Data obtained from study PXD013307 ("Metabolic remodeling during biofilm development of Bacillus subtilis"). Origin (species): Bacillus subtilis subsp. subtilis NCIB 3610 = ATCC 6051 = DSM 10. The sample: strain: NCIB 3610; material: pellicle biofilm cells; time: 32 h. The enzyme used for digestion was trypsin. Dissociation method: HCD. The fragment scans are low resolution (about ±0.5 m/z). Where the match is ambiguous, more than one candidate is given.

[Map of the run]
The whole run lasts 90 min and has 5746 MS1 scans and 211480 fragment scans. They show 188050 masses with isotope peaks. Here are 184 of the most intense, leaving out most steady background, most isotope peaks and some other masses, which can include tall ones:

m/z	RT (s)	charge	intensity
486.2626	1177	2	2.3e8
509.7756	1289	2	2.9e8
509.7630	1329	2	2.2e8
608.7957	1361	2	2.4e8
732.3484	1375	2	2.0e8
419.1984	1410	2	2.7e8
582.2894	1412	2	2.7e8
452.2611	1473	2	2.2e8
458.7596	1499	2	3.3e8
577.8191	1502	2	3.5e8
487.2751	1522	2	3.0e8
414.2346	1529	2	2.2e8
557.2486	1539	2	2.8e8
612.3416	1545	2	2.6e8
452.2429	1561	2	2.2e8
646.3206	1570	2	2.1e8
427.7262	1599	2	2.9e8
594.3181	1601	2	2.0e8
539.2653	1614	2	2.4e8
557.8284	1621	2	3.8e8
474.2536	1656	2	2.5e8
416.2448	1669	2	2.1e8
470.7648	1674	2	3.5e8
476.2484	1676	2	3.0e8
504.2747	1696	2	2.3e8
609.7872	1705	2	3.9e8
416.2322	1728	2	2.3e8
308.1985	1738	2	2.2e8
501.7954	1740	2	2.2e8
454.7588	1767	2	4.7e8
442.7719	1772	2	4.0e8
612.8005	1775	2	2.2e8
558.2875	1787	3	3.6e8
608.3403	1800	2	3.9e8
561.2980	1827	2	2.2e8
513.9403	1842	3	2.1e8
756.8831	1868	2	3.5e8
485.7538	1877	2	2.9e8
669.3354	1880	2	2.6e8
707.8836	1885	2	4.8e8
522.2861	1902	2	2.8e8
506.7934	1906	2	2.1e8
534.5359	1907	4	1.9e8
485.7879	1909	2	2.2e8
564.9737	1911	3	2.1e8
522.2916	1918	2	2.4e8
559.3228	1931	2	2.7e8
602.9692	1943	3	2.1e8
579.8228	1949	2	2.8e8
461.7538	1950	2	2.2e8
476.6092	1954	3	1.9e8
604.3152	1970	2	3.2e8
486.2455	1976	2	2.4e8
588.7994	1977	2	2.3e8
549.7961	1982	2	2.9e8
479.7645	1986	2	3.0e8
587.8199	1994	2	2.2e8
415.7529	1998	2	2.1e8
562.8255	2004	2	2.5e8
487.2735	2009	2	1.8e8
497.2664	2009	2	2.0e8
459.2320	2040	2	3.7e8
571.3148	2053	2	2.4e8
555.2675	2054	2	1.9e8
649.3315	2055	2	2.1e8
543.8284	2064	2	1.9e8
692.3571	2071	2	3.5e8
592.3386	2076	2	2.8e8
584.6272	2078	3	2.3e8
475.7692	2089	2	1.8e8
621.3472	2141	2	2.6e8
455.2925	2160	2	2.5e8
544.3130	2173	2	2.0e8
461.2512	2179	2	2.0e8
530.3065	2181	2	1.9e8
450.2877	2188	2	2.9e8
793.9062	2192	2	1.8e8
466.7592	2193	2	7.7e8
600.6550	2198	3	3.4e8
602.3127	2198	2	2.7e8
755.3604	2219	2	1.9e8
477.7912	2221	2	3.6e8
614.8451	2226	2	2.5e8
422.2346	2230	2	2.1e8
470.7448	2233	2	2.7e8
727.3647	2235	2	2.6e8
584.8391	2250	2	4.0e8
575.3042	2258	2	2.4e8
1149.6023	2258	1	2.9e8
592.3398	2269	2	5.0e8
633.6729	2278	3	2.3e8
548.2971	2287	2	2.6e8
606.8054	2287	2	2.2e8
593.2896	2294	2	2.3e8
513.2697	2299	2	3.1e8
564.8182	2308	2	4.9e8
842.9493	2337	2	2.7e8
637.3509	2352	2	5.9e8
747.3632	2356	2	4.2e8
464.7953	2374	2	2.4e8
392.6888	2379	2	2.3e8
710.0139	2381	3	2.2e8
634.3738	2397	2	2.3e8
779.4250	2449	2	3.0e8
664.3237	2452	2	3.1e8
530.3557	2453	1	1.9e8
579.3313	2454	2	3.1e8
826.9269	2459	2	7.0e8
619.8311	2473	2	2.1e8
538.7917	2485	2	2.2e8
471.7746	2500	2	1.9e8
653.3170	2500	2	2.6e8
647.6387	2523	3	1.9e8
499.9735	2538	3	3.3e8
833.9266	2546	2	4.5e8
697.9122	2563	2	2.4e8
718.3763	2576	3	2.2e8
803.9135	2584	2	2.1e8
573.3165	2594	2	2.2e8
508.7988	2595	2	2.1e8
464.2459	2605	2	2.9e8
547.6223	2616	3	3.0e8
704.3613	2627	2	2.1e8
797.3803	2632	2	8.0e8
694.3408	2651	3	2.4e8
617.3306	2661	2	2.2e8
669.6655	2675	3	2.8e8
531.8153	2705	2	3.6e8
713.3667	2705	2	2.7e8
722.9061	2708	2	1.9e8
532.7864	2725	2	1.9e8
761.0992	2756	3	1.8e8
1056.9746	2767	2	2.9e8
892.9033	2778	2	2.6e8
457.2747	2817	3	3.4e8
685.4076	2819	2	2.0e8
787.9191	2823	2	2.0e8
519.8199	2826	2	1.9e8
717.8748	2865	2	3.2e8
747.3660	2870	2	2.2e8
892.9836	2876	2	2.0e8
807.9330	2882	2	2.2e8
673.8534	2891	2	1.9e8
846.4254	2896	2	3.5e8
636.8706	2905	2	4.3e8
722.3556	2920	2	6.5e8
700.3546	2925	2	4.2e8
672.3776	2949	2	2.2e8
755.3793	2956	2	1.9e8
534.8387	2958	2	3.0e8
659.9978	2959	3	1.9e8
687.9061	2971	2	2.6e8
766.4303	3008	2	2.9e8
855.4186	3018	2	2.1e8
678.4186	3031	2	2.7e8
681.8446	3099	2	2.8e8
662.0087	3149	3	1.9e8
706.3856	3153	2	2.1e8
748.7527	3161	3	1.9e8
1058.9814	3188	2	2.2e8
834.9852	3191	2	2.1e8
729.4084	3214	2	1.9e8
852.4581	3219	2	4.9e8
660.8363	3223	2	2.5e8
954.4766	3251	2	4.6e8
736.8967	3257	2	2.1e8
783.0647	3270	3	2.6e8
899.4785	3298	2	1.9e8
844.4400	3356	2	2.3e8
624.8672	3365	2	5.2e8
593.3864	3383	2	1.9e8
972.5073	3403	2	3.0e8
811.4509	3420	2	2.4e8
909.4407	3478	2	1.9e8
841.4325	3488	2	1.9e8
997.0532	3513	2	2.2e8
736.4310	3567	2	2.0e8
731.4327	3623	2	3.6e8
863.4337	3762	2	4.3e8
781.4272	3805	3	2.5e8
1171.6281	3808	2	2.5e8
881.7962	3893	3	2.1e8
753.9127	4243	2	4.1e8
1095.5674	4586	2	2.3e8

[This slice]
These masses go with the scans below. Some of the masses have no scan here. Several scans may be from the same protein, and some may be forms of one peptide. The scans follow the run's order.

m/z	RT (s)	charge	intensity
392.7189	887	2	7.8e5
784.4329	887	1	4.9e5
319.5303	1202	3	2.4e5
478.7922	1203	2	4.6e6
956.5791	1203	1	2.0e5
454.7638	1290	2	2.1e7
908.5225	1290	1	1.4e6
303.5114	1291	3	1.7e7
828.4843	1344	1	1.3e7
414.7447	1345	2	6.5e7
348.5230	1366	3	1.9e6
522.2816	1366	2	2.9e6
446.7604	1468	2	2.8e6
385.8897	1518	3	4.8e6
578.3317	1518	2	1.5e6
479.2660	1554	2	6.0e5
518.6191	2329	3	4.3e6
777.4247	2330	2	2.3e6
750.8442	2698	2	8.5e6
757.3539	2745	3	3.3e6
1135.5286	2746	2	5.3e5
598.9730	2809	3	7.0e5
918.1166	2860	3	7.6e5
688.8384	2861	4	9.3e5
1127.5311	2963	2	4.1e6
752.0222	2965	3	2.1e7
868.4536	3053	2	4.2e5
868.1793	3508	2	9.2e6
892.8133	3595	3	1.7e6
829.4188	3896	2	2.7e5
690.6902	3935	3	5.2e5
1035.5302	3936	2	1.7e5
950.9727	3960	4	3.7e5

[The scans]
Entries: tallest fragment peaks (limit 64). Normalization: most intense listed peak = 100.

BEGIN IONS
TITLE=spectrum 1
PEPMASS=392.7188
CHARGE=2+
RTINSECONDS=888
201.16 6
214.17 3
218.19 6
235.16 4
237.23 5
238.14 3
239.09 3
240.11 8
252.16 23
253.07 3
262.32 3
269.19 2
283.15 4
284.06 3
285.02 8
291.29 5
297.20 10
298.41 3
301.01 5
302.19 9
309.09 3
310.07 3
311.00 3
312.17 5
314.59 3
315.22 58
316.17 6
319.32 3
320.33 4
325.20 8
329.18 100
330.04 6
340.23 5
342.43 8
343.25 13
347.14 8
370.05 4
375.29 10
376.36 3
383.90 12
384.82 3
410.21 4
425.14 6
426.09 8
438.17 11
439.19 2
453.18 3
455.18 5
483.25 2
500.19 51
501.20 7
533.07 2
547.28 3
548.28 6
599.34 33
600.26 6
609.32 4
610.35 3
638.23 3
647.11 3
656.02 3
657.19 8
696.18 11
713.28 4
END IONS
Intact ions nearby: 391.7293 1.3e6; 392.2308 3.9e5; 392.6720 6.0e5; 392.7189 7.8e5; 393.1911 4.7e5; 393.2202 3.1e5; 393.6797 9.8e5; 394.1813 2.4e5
Assignments:
218.19 y2 +AK
315.22 y3 +P
500.19 y5 +GQ
599.34 y6 +V
285.02 b3 +ANV
342.43 b4 +G
638.23 b7 +QPA
297.20 y3-H2O
325.20 b4-NH3
453.18 b5-NH3
383.90 p-H2O++
501.20 y5 13C
600.26 y6 13C
Proposed sequence: ANVGQPAK
Confidence: confident, 99%
Other contenders: -
Source protein: Enoyl-[acyl-carrier-protein] reductase [NADPH] FabL (fabL, P71079)

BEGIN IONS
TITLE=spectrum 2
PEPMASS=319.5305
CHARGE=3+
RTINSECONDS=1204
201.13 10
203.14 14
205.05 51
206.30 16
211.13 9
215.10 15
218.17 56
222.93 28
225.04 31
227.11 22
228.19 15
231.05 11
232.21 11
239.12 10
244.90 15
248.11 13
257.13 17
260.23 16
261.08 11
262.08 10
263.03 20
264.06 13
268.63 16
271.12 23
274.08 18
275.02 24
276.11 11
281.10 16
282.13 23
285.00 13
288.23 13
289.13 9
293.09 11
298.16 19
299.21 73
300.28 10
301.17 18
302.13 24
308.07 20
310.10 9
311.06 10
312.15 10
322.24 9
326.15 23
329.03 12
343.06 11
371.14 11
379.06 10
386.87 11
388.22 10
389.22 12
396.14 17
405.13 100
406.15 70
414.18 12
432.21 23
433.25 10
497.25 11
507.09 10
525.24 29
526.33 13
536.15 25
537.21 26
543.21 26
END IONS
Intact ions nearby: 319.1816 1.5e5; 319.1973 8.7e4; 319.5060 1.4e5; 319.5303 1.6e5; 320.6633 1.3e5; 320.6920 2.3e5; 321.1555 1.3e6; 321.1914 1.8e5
Assignments:
218.17 y2 +AK
432.21 y4 +LT
299.21 b3 +KVA
396.14 b4 +P
525.24 b5 +E
281.10 y5++ or b3-H2O
526.33 b5 13C
Proposed sequence: KVAPELTAK
Confidence: fairly confident, 90%
Other contenders: -
Source protein: Methionine-binding lipoprotein MetQ (metQ, O32167)

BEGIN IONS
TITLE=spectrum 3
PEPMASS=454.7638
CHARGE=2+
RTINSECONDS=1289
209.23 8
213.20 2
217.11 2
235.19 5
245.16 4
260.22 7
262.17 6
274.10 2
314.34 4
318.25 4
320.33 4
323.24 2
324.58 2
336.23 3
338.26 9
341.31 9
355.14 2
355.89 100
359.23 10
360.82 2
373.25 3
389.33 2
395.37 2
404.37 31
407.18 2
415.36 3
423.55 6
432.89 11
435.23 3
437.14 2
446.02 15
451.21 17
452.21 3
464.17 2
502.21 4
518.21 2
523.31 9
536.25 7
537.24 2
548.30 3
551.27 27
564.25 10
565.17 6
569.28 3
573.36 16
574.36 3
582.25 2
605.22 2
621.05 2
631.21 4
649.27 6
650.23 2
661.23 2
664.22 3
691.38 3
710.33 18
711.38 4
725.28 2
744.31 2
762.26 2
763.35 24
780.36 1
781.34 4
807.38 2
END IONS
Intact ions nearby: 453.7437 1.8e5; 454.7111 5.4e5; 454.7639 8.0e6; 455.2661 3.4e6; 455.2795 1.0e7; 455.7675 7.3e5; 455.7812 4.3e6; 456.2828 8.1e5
Assignments:
260.22 y2 +LK
373.25 y3 +I
502.21 y4 +E
573.36 y5 +A
710.33 y6 +H
355.89 y6++
807.38 y7 +P
404.37 y7++
336.23 b3 +TPH
407.18 b4 +A
536.25 b5 +E
649.27 b6 +I
518.21 b5-H2O
631.21 b6-H2O
744.31 b7-H2O
446.02 p-H2O++
537.24 b5 13C
574.36 y5 13C
650.23 b6 13C
711.38 y6 13C
Proposed sequence: TPHAEILK
Confidence: confident, 99%
Other contenders: -
Source protein: Methionine-binding lipoprotein MetQ (metQ, O32167)

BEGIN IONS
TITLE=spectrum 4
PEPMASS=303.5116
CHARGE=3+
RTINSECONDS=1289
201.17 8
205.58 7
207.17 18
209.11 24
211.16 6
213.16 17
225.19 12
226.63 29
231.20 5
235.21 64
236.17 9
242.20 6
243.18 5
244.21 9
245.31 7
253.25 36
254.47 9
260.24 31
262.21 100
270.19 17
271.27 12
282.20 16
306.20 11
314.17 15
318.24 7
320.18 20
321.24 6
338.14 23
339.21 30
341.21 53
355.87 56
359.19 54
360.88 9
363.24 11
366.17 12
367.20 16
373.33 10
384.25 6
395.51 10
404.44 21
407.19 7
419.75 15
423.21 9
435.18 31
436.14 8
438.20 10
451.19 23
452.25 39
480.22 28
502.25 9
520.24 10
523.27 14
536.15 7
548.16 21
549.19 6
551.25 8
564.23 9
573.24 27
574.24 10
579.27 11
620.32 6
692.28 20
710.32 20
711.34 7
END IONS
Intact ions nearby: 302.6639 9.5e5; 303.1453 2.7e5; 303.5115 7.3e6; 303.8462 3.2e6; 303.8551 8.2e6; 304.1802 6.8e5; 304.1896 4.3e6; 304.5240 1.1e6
Same neutral mass as scan 3, at another charge and at about the same time. Shared peaks include scan 3's b5, y2, y3, y4, y5, y6, y6++ and y7++.
Assignments:
260.24 y2 +LK
373.33 y3 +I
502.25 y4 +E
573.24 y5 +A
710.32 y6 +H
355.87 y6++
404.44 y7++ +P
407.19 b4
536.15 b5 +E
242.20 y2-H2O
574.24 y5 13C
711.34 y6 13C
Proposed sequence: TPHAEILK
Confidence: confident, 99%
Other contenders: -
Source protein: Methionine-binding lipoprotein MetQ (metQ, O32167)

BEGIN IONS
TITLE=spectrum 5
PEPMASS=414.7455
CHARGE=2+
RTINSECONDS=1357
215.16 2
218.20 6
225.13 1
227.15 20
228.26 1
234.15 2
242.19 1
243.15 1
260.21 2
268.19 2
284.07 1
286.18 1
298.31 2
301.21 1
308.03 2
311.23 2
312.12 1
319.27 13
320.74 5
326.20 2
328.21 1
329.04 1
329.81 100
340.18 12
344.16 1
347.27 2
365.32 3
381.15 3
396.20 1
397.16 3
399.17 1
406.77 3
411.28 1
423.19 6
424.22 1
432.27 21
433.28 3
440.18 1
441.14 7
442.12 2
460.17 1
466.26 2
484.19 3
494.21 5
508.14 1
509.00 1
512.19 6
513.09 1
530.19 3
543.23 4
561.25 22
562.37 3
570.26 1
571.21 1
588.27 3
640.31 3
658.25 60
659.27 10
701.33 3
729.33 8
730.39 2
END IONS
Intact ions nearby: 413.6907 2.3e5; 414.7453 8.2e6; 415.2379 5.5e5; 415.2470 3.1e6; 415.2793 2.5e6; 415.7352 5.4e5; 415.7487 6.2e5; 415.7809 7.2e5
Against scan 2, the neutral mass is about 128.09 Da lighter. Recurring here: scan 2's y2 and y4. Moved by the same mass: scan 2's b4 to 268.19 (b3 here), b5 to 397.16 (b4 here).
Assignments:
218.20 y2 +AK
319.27 y3 +T
432.27 y4 +L
561.25 y5 +E
658.25 y6 +P
329.81 y6++
729.33 y7 +A
365.32 y7++
268.19 b3 +VAP
397.16 b4 +E
543.23 y5-H2O
640.31 y6-H2O
433.28 y4 13C
562.37 y5 13C
659.27 y6 13C
730.39 y7 13C
Proposed sequence: VAPELTAK
Confidence: confident, 99%
Other contenders: -
Source protein: Methionine-binding lipoprotein MetQ (metQ, O32167)

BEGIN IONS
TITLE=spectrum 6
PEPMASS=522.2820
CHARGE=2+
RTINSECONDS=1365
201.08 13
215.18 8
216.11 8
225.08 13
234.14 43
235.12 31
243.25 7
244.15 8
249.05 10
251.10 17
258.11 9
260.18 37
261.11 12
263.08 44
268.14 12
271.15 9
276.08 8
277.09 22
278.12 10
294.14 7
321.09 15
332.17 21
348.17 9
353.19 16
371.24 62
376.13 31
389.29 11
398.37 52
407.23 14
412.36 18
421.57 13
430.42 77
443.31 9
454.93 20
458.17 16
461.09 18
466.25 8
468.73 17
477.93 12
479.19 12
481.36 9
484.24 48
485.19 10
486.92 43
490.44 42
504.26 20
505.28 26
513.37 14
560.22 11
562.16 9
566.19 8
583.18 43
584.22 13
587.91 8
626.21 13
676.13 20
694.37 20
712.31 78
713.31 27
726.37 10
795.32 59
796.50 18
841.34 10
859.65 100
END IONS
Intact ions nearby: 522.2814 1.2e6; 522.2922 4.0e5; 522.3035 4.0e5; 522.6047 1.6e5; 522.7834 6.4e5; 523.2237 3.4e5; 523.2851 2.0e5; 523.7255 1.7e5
Assignments:
234.14 y2 +SK
371.24 y3 +H
484.24 y4 +L
583.18 y5 +V
712.31 y6 +E
859.65 y7 +M(ox)
430.42 y7++
486.92 y8++ +L
332.17 b3 +ALM(ox)
461.09 b4 +E
560.22 b5 +V
216.11 y2-H2O
353.19 y3-H2O
694.37 y6-H2O
513.37 p-H2O++
485.19 y4 13C
584.22 y5 13C
713.31 y6 13C
Proposed sequence: ALM(ox)EVLHSK
Confidence: confident, 99%
Other contenders: -
Source protein: Methionine-binding lipoprotein MetQ (metQ, O32167)

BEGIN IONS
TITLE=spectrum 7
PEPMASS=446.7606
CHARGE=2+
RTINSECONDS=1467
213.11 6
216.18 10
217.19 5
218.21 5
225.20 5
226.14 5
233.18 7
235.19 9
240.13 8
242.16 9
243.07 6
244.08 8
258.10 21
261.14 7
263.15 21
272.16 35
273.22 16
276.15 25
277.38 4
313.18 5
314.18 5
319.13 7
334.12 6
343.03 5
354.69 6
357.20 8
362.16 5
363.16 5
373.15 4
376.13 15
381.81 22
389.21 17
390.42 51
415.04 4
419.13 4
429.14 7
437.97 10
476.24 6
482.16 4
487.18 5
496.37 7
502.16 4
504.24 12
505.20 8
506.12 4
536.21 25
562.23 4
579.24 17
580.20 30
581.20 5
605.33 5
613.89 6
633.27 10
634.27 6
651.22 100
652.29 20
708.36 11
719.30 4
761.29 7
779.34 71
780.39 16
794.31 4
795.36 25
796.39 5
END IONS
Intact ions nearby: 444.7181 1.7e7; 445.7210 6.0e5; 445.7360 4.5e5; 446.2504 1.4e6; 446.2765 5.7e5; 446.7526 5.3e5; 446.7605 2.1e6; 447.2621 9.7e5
Assignments:
276.15 y2 +EK
389.21 y3 +I
536.21 y4 +F
651.22 y5 +D
779.34 y6 +K
390.42 y6++
242.16 b2 +IK
357.20 b3 +D
504.24 b4 +F
258.10 y2-H2O
633.27 y5-H2O
761.29 y6-H2O
225.20 b2-NH3
487.18 b4-NH3
476.24 a4
437.97 p-H2O++
652.29 y5 13C
780.39 y6 13C
Proposed sequence: IKDFIEK
Confidence: confident, 99%
Other contenders: -
Source protein: Methionine-binding lipoprotein MetQ (metQ, O32167)

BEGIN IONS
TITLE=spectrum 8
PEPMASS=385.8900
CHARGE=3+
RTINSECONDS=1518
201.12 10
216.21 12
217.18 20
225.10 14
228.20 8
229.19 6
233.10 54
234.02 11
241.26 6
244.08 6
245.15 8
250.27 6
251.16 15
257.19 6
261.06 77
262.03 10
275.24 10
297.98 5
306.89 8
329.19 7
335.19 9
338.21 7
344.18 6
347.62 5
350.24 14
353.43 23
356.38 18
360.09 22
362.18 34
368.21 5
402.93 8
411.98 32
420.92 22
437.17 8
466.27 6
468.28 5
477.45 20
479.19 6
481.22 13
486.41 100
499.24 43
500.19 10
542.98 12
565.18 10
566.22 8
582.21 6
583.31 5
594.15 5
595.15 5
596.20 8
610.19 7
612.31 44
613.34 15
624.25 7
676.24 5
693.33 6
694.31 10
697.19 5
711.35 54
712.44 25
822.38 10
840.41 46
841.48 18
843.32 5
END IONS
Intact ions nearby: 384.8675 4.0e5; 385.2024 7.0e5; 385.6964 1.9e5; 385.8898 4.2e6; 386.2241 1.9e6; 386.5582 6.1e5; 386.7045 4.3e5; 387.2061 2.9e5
Assignments:
275.24 y2 +KK
362.18 y3 +S
499.24 y4 +H
612.31 y5 +L
711.35 y6 +V
356.38 y6++
840.41 y7 +E
420.92 y7++
486.41 y8++ +M
542.98 y9++ +L
329.19 b6++
257.19 y2-H2O
344.18 y3-H2O
481.22 y4-H2O
693.33 y6-H2O
694.31 y6-NH3
822.38 y7-H2O
500.19 y4 13C
613.34 y5 13C
712.44 y6 13C
841.48 y7 13C
Proposed sequence: ALMEVLHSKK
Confidence: confident, 99%
Other contenders: -
Source protein: Methionine-binding lipoprotein MetQ (metQ, O32167)

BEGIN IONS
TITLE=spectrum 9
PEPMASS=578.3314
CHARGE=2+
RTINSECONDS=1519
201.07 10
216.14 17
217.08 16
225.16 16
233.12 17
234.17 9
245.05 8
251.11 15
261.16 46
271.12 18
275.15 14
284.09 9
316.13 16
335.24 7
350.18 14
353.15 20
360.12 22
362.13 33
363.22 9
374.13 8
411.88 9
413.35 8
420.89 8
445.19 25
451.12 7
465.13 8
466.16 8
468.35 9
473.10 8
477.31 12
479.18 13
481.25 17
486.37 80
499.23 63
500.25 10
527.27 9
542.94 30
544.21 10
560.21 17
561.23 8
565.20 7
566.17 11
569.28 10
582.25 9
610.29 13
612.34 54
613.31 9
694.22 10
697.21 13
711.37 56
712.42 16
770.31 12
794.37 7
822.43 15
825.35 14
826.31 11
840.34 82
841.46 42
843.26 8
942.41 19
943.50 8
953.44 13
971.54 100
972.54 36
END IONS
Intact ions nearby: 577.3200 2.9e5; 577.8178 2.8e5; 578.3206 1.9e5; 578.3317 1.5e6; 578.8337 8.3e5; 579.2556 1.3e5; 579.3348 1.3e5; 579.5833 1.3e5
Same neutral mass as scan 8, in a different charge state and at about the same time. Shared peaks include that scan's y3, y4, y5, y6, y7, y7++, y8++ and y9++.
Assignments:
275.15 y2 +KK
362.13 y3 +S
499.23 y4 +H
612.34 y5 +L
711.37 y6 +V
840.34 y7 +E
420.89 y7++
971.54 y8 +M
486.37 y8++
542.94 y9++ +L
316.13 b3 +ALM
445.19 b4 +E
544.21 b5 +V
794.37 b7 +LH
481.25 y4-H2O
822.43 y7-H2O
953.44 y8-H2O
569.28 p-H2O++
363.22 y3 13C
500.25 y4 13C
613.31 y5 13C
712.42 y6 13C
841.46 y7 13C
972.54 y8 13C
Proposed sequence: ALMEVLHSKK
Confidence: confident, 99%
Other contenders: -
Source protein: Methionine-binding lipoprotein MetQ (metQ, O32167)

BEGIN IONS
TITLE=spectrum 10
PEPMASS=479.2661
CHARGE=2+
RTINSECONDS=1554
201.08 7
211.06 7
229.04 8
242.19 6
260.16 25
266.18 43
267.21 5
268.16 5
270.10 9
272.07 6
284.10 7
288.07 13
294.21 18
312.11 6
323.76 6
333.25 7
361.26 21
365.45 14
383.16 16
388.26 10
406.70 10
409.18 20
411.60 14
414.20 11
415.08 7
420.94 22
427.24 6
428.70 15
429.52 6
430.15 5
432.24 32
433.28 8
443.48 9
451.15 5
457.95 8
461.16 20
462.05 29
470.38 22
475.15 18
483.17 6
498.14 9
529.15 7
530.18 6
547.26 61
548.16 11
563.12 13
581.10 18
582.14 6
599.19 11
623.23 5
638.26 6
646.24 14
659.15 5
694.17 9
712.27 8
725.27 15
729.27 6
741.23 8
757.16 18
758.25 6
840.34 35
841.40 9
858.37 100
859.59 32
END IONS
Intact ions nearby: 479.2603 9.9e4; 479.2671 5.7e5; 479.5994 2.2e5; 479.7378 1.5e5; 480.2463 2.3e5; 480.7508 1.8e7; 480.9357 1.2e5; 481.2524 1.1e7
Assignments:
260.16 y2 +LK
361.26 y3 +T
432.24 y4 +A
547.26 y5 +D
646.24 y6 +V
323.76 y6++
365.45 y7++ +T(-h2o)
858.37 y8 +E
229.04 b2 +VE
312.11 b3 +T(-h2o)
242.19 y2-H2O
414.20 y4-H2O
211.06 b2-H2O
294.21 b3-H2O
201.08 a2
284.10 a3
383.16 a4
470.38 p-H2O++
433.28 y4 13C
548.16 y5 13C
Proposed sequence: VET(-h2o)VDATLK
Confidence: fairly confident, 85%
Other contenders: other, doubtful, 15%
Source protein: Methionine-binding lipoprotein MetQ (metQ, O32167)

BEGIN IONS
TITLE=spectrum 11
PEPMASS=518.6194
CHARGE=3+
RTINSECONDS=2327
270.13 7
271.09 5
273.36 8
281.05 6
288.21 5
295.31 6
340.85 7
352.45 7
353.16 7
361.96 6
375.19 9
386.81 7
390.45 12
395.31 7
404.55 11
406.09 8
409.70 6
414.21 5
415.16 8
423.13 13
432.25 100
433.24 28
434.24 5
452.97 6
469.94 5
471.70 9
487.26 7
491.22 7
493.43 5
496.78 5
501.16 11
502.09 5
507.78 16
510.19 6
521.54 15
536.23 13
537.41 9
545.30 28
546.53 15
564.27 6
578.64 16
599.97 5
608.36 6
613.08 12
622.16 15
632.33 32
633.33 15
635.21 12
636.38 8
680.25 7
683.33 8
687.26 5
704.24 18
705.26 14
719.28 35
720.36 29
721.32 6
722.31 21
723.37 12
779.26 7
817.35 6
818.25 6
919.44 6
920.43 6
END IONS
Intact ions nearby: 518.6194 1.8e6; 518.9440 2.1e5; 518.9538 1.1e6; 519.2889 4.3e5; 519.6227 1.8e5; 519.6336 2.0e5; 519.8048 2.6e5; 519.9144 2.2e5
Assignments:
288.21 y2 +IR
375.19 y3 +S
432.25 y4 +G
545.30 y5 +L
632.33 y6 +S
719.28 y7 +S
919.44 y9 +SI
423.13 b5
536.23 b6 +I
722.31 b8 +VS
270.13 y2-H2O
414.21 y4-H2O
415.16 y4-NH3
406.09 b5-NH3
817.35 b9-H2O
635.21 b7 or y12++
433.24 y4 13C
633.33 y6 13C
723.37 b8 13C
Proposed sequence: NGGGHIVSISSLGSIR
Confidence: confident, 99%
Other contenders: -
Source protein: Enoyl-[acyl-carrier-protein] reductase [NADPH] FabL (fabL, P71079)

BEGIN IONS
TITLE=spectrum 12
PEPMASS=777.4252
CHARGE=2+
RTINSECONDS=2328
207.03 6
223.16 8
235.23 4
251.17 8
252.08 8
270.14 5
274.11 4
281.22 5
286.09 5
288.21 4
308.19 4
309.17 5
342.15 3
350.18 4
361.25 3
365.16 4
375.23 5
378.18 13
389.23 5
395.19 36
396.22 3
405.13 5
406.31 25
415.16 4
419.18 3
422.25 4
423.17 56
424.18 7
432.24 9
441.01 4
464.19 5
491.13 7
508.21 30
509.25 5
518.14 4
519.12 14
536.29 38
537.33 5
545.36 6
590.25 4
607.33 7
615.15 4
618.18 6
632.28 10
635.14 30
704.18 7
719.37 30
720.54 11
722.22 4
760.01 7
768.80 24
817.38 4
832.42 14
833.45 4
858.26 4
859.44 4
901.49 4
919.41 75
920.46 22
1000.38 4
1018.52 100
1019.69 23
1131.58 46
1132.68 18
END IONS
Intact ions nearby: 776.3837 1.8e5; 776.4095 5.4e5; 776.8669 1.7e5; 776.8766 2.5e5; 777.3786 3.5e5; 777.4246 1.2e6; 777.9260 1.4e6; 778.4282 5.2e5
The same neutral mass as scan 11, in a different charge state and at about the same time. Shared peaks include scan 11's b8, y2, y3, y4, y5, y6, y7 and y9.
Assignments:
288.21 y2 +IR
375.23 y3 +S
432.24 y4 +G
545.36 y5 +L
632.28 y6 +S
719.37 y7 +S
832.42 y8 +I
919.41 y9 +S
1018.52 y10 +V
1131.58 y11 +I
286.09 b4
423.17 b5 +H
536.29 b6 +I
722.22 b8 +VS
270.14 y2-H2O
415.16 y4-NH3
901.49 y9-H2O
405.13 b5-H2O
518.14 b6-H2O
519.12 b6-NH3
618.18 b7-NH3
817.38 b9-H2O
395.19 a5
508.21 a6
607.33 a7
635.14 b7 or y12++
424.18 b5 13C
537.33 b6 13C
833.45 y8 13C
920.46 y9 13C
1019.69 y10 13C
1132.68 y11 13C
Proposed sequence: NGGGHIVSISSLGSIR
Confidence: confident, 99%
Other contenders: -
Source protein: Enoyl-[acyl-carrier-protein] reductase [NADPH] FabL (fabL, P71079)

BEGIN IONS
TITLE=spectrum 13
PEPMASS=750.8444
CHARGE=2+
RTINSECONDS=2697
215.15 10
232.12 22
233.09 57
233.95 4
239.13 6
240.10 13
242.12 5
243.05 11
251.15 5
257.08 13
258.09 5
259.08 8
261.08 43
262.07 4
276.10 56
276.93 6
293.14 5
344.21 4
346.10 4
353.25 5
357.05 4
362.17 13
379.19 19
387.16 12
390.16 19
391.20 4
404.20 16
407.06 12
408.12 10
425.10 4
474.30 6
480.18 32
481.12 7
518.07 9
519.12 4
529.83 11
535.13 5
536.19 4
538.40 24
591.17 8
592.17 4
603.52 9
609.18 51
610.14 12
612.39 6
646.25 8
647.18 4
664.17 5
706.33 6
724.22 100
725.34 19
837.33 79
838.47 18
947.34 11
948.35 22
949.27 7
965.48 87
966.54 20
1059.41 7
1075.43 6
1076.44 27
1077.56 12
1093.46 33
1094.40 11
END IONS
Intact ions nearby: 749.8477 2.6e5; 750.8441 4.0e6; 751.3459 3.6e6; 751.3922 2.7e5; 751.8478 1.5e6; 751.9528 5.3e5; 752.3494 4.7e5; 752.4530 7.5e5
Assignments:
232.12 y2 +GR
379.19 y3 +F
480.18 y4 +T
609.18 y5 +E
724.22 y6 +D
837.33 y7 +I
965.48 y8 +Q
1093.46 y9 +Q
261.08 b2 +EM
408.12 b3 +F
536.19 b4 +Q
664.17 b5 +Q
215.15 y2-NH3
362.17 y3-NH3
591.17 y5-H2O
706.33 y6-H2O
947.34 y8-H2O
948.35 y8-NH3
1075.43 y9-H2O
1076.44 y9-NH3
538.40 y9-H2O++
243.05 b2-H2O
390.16 b3-H2O
518.07 b4-H2O
646.25 b5-H2O
233.09 a2
391.20 b3-H2O 13C
481.12 y4 13C
610.14 y5 13C
725.34 y6 13C
838.47 y7 13C
949.27 y8-NH3 13C
966.54 y8 13C
1077.56 y9-NH3 13C
1094.40 y9 13C
Proposed sequence: EMFQQIDETFGR
Confidence: confident, 99%
Other contenders: -
Source protein: Enoyl-[acyl-carrier-protein] reductase [NADPH] FabL (fabL, P71079)

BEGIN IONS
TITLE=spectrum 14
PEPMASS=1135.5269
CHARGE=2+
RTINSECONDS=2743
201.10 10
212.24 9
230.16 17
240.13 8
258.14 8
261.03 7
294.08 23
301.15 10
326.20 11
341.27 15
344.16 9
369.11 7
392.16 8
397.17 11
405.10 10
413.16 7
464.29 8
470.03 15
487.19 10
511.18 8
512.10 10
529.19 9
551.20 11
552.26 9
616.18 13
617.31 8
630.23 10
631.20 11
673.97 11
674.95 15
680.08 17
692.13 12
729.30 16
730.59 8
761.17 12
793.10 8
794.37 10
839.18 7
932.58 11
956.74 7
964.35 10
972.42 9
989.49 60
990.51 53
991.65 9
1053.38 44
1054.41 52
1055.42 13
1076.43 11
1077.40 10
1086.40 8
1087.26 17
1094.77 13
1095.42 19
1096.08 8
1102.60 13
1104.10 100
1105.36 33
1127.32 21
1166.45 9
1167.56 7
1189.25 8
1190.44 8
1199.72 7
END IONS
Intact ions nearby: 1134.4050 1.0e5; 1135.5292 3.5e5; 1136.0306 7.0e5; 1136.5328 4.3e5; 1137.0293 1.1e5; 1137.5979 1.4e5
Assignments:
294.08 y2 +M(ox)K
551.20 y4 +QE
680.08 y5 +E
793.10 y6 +L
1053.38 y8 +PY
1166.45 y9 +I
344.16 b3 +EVD
529.19 b5 +AN
692.13 b6 +Y
839.18 b7 +F
1104.10 b9 +QH
405.10 y3-H2O
326.20 b3-H2O
397.17 b4-H2O
511.18 b5-H2O
512.10 b5-NH3
1086.40 b9-H2O
1087.26 b9-NH3
201.10 a2
1167.56 y9 13C
Proposed sequence: EVDANYFQHIPYLEQEM(ox)K
Confidence: confident, 99%
Other contenders: -
Source protein: Methionine-binding lipoprotein MetQ (metQ, O32167)

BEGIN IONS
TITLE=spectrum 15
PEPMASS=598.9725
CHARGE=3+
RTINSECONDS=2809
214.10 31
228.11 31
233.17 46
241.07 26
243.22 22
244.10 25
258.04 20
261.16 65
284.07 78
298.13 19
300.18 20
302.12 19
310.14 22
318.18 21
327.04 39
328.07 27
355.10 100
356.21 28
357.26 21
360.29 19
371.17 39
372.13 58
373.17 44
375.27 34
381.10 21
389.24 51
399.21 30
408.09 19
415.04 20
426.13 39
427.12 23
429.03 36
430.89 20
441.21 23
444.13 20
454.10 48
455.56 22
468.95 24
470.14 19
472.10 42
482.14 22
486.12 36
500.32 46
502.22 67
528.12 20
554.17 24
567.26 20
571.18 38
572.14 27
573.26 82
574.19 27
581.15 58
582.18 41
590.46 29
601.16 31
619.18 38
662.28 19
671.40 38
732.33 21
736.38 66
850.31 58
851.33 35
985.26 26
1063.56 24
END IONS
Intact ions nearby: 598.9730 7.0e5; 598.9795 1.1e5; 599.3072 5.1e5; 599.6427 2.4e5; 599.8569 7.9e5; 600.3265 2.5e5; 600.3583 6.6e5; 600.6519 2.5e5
Assignments:
261.16 y2 +NK
389.24 y3 +Q
502.22 y4 +I
573.26 y5 +A
736.38 y6 +Y
850.31 y7 +N
1063.56 y9 +NV
662.28 y11++ +FI
302.12 b3 +EGD
472.10 b5 +AV
619.18 b6 +F
732.33 b7 +I
244.10 y2-NH3
371.17 y3-H2O
444.13 a5
574.19 y5 13C
851.33 y7 13C
Proposed sequence: EGDAVFINVNYAIQNK
Confidence: confident, 99%
Other contenders: -
Source protein: Methionine-binding lipoprotein MetQ (metQ, O32167)

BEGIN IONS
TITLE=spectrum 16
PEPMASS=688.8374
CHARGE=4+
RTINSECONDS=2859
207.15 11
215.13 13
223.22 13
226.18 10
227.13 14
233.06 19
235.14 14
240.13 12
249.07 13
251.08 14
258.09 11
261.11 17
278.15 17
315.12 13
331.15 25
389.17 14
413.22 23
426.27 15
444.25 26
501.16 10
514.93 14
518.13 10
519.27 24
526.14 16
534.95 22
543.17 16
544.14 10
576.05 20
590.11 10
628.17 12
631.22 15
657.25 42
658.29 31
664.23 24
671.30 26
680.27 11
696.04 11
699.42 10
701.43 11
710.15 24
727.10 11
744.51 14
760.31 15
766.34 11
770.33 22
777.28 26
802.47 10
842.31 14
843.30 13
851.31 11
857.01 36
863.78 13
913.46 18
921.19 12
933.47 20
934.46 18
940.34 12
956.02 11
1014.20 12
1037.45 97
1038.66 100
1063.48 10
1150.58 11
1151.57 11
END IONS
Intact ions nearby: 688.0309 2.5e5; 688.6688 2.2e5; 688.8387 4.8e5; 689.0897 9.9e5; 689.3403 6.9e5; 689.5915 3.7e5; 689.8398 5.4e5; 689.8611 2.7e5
Assignments:
278.15 y2 +MK
664.23 y5 +EQE
777.28 y6 +L
940.34 y7 +Y
1037.45 y8 +P
519.27 y8++
1150.58 y9 +I
956.02 y15++
1063.48 y17++ +VD
857.01 y21+++
842.31 b8
913.46 b9 +A
261.11 y2-NH3
760.31 y6-NH3
389.17 y3-H2O or y6++
Proposed sequence: ALADKEVDANYFQHIPYLEQEMK
Confidence: confident, 99%
Other contenders: -
Source protein: Methionine-binding lipoprotein MetQ (metQ, O32167)

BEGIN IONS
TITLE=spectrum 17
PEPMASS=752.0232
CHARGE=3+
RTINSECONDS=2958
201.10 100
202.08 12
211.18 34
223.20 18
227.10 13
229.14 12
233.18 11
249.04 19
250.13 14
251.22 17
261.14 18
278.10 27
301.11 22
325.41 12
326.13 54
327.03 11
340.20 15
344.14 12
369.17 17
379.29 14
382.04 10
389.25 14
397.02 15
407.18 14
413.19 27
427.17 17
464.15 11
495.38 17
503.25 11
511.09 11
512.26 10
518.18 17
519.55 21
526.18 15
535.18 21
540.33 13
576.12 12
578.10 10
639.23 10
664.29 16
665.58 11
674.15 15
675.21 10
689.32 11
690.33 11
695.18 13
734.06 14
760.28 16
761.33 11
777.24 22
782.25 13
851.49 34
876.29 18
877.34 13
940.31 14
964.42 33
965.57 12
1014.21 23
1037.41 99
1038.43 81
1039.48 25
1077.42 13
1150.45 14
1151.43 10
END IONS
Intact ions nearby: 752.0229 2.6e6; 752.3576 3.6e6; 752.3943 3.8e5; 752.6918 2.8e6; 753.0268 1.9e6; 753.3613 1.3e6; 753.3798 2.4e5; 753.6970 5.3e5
Against scan 14, this peptide measures about 15.99 Da lighter. Shared peaks include scan 14's b3. Shifted by that mass: that scan's y2 to 278.10, y4 to 535.18, y5 to 664.29, y6 to 777.24, y8 to 1037.41.
Assignments:
278.10 y2 +MK
407.18 y3 +E
535.18 y4 +Q
664.29 y5 +E
777.24 y6 +L
940.31 y7 +Y
1037.41 y8 +P
1150.45 y9 +I
229.14 b2 +EV
344.14 b3 +D
518.18 y4-NH3
760.28 y6-NH3
326.13 b3-H2O
851.49 b14-H2O++
201.10 a2
576.12 y13+++ or y9++
1038.43 y8 13C
1151.43 y9 13C
Proposed sequence: EVDANYFQHIPYLEQEMK
Confidence: confident, 99%
Other contenders: -
Source protein: Methionine-binding lipoprotein MetQ (metQ, O32167)

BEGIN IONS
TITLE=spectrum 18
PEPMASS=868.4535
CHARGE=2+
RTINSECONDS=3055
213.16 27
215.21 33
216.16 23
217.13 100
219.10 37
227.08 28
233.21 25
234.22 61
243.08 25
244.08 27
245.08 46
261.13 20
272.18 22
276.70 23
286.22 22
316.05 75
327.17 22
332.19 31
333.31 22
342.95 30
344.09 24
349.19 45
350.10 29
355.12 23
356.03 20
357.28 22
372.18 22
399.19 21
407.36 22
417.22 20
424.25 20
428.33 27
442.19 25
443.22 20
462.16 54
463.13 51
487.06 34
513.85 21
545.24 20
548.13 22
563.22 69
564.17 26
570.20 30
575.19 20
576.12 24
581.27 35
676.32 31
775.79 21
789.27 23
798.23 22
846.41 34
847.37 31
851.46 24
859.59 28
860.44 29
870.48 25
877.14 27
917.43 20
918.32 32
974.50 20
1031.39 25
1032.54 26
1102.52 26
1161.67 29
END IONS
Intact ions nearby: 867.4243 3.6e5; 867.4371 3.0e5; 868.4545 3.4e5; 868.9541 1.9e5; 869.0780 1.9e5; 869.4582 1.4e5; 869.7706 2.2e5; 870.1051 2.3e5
Assignments:
234.22 y2 +SK
349.19 y3 +D
462.16 y4 +L
563.22 y5 +T
676.32 y6 +I
789.27 y7 +L
846.41 y8 +G
917.43 y9 +A
1031.39 y10 +N
581.27 y11++ +E
245.08 b2 +ML
316.05 b3 +A
576.12 b5 +M(ox)L
545.24 y5-H2O
227.08 b2-H2O
217.13 a2
548.13 a5
859.59 p-H2O++
564.17 y5 13C
Proposed sequence: MLAM(ox)LENAGLITLDSK
Confidence: tentative, 60%
Other contenders: M(ox)LAMLENAGLITLDSK, doubtful, 35%
Source protein: Methionine-binding lipoprotein MetQ (metQ, O32167)

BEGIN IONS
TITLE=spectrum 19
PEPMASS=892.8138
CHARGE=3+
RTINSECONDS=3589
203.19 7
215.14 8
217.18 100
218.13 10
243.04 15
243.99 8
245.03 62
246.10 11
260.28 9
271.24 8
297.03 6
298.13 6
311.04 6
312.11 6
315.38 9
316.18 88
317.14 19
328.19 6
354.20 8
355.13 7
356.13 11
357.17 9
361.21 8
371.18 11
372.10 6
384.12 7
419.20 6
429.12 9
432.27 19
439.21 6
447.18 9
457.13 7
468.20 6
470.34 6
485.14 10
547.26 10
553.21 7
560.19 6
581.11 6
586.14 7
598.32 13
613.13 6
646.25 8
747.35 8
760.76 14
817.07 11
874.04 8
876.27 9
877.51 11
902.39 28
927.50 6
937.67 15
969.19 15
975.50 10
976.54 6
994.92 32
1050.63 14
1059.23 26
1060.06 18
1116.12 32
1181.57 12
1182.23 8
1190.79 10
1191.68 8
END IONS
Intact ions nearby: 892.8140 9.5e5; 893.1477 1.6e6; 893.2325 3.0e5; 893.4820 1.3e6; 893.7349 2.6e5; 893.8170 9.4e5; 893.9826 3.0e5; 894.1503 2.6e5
Compared with scan 10, the neutral mass is about 1718.90 Da heavier. Shared peaks include that scan's y2, y3, y4, y5 and y6.
Assignments:
260.28 y2 +LK
361.21 y3 +T
432.27 y4 +A
547.26 y5 +D
646.25 y6 +V
747.35 y7 +T
975.50 y9 +VE
1190.79 y11 +SK
760.76 y14++ +TLD
817.07 y15++ +I
902.39 y17++ +GL
937.67 y18++ +A
994.92 y19++ +N
1059.23 y20++ +E
1181.57 y22++ +ML
245.03 b2 +ML
316.18 b3 +A
447.18 b4 +M
560.19 b5 +L
298.13 b3-H2O
429.12 b4-H2O
217.18 a2
419.20 a4
976.54 y9 13C
1191.68 y11 13C
Proposed sequence: MLAMLENAGLITLDSKVETVDATLK
Confidence: confident, 99%
Other contenders: -
Source protein: Methionine-binding lipoprotein MetQ (metQ, O32167)

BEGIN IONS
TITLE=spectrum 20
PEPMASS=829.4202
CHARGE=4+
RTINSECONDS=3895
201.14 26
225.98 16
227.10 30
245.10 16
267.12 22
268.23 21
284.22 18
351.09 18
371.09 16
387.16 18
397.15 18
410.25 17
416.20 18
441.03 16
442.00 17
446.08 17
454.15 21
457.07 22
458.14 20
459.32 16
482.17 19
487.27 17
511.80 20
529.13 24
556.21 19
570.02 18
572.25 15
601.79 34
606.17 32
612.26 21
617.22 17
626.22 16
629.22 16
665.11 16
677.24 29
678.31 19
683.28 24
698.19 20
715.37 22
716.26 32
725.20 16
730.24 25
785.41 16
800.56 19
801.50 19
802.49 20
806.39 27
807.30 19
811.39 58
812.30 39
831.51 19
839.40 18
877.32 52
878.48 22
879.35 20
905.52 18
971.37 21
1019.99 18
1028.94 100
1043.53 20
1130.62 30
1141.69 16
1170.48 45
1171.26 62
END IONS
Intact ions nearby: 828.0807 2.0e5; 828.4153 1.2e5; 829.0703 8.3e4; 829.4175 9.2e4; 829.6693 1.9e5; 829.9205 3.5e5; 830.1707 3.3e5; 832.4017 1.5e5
Assignments: nothing assigned
Proposed sequence: none found

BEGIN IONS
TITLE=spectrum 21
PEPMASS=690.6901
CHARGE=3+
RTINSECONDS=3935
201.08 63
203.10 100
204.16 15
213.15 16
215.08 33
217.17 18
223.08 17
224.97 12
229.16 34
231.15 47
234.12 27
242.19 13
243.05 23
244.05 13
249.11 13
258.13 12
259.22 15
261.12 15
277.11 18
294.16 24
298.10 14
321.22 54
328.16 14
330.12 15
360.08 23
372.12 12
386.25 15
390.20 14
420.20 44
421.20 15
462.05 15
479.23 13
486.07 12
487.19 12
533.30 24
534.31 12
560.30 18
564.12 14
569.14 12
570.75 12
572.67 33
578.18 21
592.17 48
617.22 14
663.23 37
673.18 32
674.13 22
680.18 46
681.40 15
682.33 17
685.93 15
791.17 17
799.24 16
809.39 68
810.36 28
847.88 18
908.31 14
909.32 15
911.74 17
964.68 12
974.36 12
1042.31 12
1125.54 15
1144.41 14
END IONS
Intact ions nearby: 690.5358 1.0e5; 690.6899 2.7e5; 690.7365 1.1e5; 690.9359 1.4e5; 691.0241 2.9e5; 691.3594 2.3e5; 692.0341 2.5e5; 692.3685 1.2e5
Assignments:
234.12 y2 +SK
321.22 y3 +S
420.20 y4 +V
533.30 y5 +L
680.18 y6 +F
809.39 y7 +E
908.31 y8 +V
799.24 y14++
231.15 b2 +MV
360.08 b3 +E
217.17 y2-NH3
213.15 b2-H2O
203.10 a2
421.20 y4 13C
534.31 y5 13C
810.36 y7 13C
Proposed sequence: MVEIKDMVDTVEFLVSSK
Confidence: confident, 99%
Other contenders: -
Source protein: Enoyl-[acyl-carrier-protein] reductase [NADPH] FabL (fabL, P71079)

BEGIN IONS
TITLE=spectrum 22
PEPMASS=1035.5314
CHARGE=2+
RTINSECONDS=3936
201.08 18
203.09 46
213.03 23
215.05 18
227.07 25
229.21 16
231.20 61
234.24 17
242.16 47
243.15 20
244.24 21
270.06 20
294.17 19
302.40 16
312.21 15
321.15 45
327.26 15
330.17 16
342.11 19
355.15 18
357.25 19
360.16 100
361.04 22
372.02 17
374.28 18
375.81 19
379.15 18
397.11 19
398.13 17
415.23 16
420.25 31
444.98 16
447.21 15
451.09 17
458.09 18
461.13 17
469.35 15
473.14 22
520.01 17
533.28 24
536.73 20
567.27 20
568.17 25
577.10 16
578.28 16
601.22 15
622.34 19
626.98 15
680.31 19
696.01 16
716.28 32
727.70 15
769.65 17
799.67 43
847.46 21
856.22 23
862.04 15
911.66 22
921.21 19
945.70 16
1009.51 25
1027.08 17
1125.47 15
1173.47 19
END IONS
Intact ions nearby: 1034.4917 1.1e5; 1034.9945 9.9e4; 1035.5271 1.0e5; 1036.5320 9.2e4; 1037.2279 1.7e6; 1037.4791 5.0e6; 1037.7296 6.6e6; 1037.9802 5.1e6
Same neutral mass as scan 21, at another charge and at about the same time. Recurring here: scan 21's b2, b3, y2, y3, y4, y5, y6 and y14++.
Assignments:
234.24 y2 +SK
321.15 y3 +S
420.25 y4 +V
533.28 y5 +L
680.31 y6 +F
1009.51 y9 +TVE
799.67 y14++
231.20 b2 +MV
360.16 b3 +E
473.14 b4 +I
601.22 b5 +K
716.28 b6 +D
847.46 b7 +M
213.03 b2-H2O
342.11 b3-H2O
203.09 a2
361.04 b3 13C
Proposed sequence: MVEIKDMVDTVEFLVSSK
Confidence: confident, 99%
Other contenders: -
Source protein: Enoyl-[acyl-carrier-protein] reductase [NADPH] FabL (fabL, P71079)

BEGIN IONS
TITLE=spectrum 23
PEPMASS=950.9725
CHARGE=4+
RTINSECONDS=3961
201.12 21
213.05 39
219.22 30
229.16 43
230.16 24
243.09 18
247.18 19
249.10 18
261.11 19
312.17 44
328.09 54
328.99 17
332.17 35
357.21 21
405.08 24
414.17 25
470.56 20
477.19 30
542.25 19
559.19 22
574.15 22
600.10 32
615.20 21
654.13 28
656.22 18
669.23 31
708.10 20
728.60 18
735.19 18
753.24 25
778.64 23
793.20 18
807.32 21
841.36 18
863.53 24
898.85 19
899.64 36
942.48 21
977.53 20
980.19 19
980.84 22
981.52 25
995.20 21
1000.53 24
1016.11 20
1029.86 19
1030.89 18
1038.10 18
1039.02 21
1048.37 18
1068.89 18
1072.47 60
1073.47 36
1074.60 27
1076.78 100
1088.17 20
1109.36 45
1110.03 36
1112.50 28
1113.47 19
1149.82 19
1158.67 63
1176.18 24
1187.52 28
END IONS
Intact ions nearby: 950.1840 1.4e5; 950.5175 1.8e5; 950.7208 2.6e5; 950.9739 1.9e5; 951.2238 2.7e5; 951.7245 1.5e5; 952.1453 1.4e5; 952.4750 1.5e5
Assignments:
332.17 y3 +NAK
559.19 y5 +NI
977.53 y8 +WTM
1109.36 y29+++
1158.67 y30+++ +F
229.16 b2 +LD
328.09 b3 +V
574.15 b5 +FV
1187.52 b12
542.25 y5-NH3
201.12 a2 or y2-NH3
Proposed sequence: LDVFVNNAASGVLRPVMELEETHWDWTMNINAK at M+1
Confidence: fairly confident, 85%
Other contenders: other, doubtful, 15%
Source protein: Enoyl-[acyl-carrier-protein] reductase [NADPH] FabL (fabL, P71079)

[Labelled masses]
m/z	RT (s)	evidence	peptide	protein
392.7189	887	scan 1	ANVGQPAK	fabL
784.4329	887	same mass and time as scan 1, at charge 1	ANVGQPAK	fabL
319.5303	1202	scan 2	KVAPELTAK	metQ
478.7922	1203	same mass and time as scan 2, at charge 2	KVAPELTAK	metQ
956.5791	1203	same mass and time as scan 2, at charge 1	KVAPELTAK	metQ
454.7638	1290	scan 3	TPHAEILK	metQ
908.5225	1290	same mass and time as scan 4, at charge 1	TPHAEILK	metQ
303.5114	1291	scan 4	TPHAEILK	metQ
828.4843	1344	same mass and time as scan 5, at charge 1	VAPELTAK	metQ
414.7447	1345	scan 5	VAPELTAK	metQ
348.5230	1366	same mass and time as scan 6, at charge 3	ALM(ox)EVLHSK	metQ
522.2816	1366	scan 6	ALM(ox)EVLHSK	metQ
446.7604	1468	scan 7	IKDFIEK	metQ
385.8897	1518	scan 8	ALMEVLHSKK	metQ
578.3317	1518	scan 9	ALMEVLHSKK	metQ
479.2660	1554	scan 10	VET(-h2o)VDATLK	metQ
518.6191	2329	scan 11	NGGGHIVSISSLGSIR	fabL
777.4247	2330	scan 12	NGGGHIVSISSLGSIR	fabL
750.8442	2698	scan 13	EMFQQIDETFGR	fabL
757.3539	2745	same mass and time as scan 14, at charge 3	EVDANYFQHIPYLEQEM(ox)K	metQ
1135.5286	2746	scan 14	EVDANYFQHIPYLEQEM(ox)K	metQ
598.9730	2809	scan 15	EGDAVFINVNYAIQNK	metQ
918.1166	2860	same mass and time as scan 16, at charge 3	ALADKEVDANYFQHIPYLEQEMK	metQ
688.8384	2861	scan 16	ALADKEVDANYFQHIPYLEQEMK	metQ
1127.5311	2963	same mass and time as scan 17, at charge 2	EVDANYFQHIPYLEQEMK	metQ
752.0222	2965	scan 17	EVDANYFQHIPYLEQEMK	metQ
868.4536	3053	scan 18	MLAM(ox)LENAGLITLDSK (site uncertain)	metQ
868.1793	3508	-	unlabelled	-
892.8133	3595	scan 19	MLAMLENAGLITLDSKVETVDATLK	metQ
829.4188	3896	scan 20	unlabelled	-
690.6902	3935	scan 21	MVEIKDMVDTVEFLVSSK	fabL
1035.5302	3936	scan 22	MVEIKDMVDTVEFLVSSK	fabL
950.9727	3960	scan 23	LDVFVNNAASGVLRPVMELEETHWDWTMNINAK at M+1	fabL

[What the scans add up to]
- Scans 1, 11, 12, 13, 21, 22 and 23: 5 peptides of Enoyl-[acyl-carrier-protein] reductase [NADPH] FabL (fabL, P71079). These scans cover residues 61-68, 71-115, 131-146 and 214-231 of its 250 residues.
- Scans 2, 3, 4, 5, 6, 7, 8, 9, 10, 14, 15, 16, 17, 18 and 19: 12 peptides of Methionine-binding lipoprotein MetQ (metQ, O32167). These scans cover residues 40-47, 74-96, 145-169, 182-190, 196-211 and 247-263 of its 274 residues.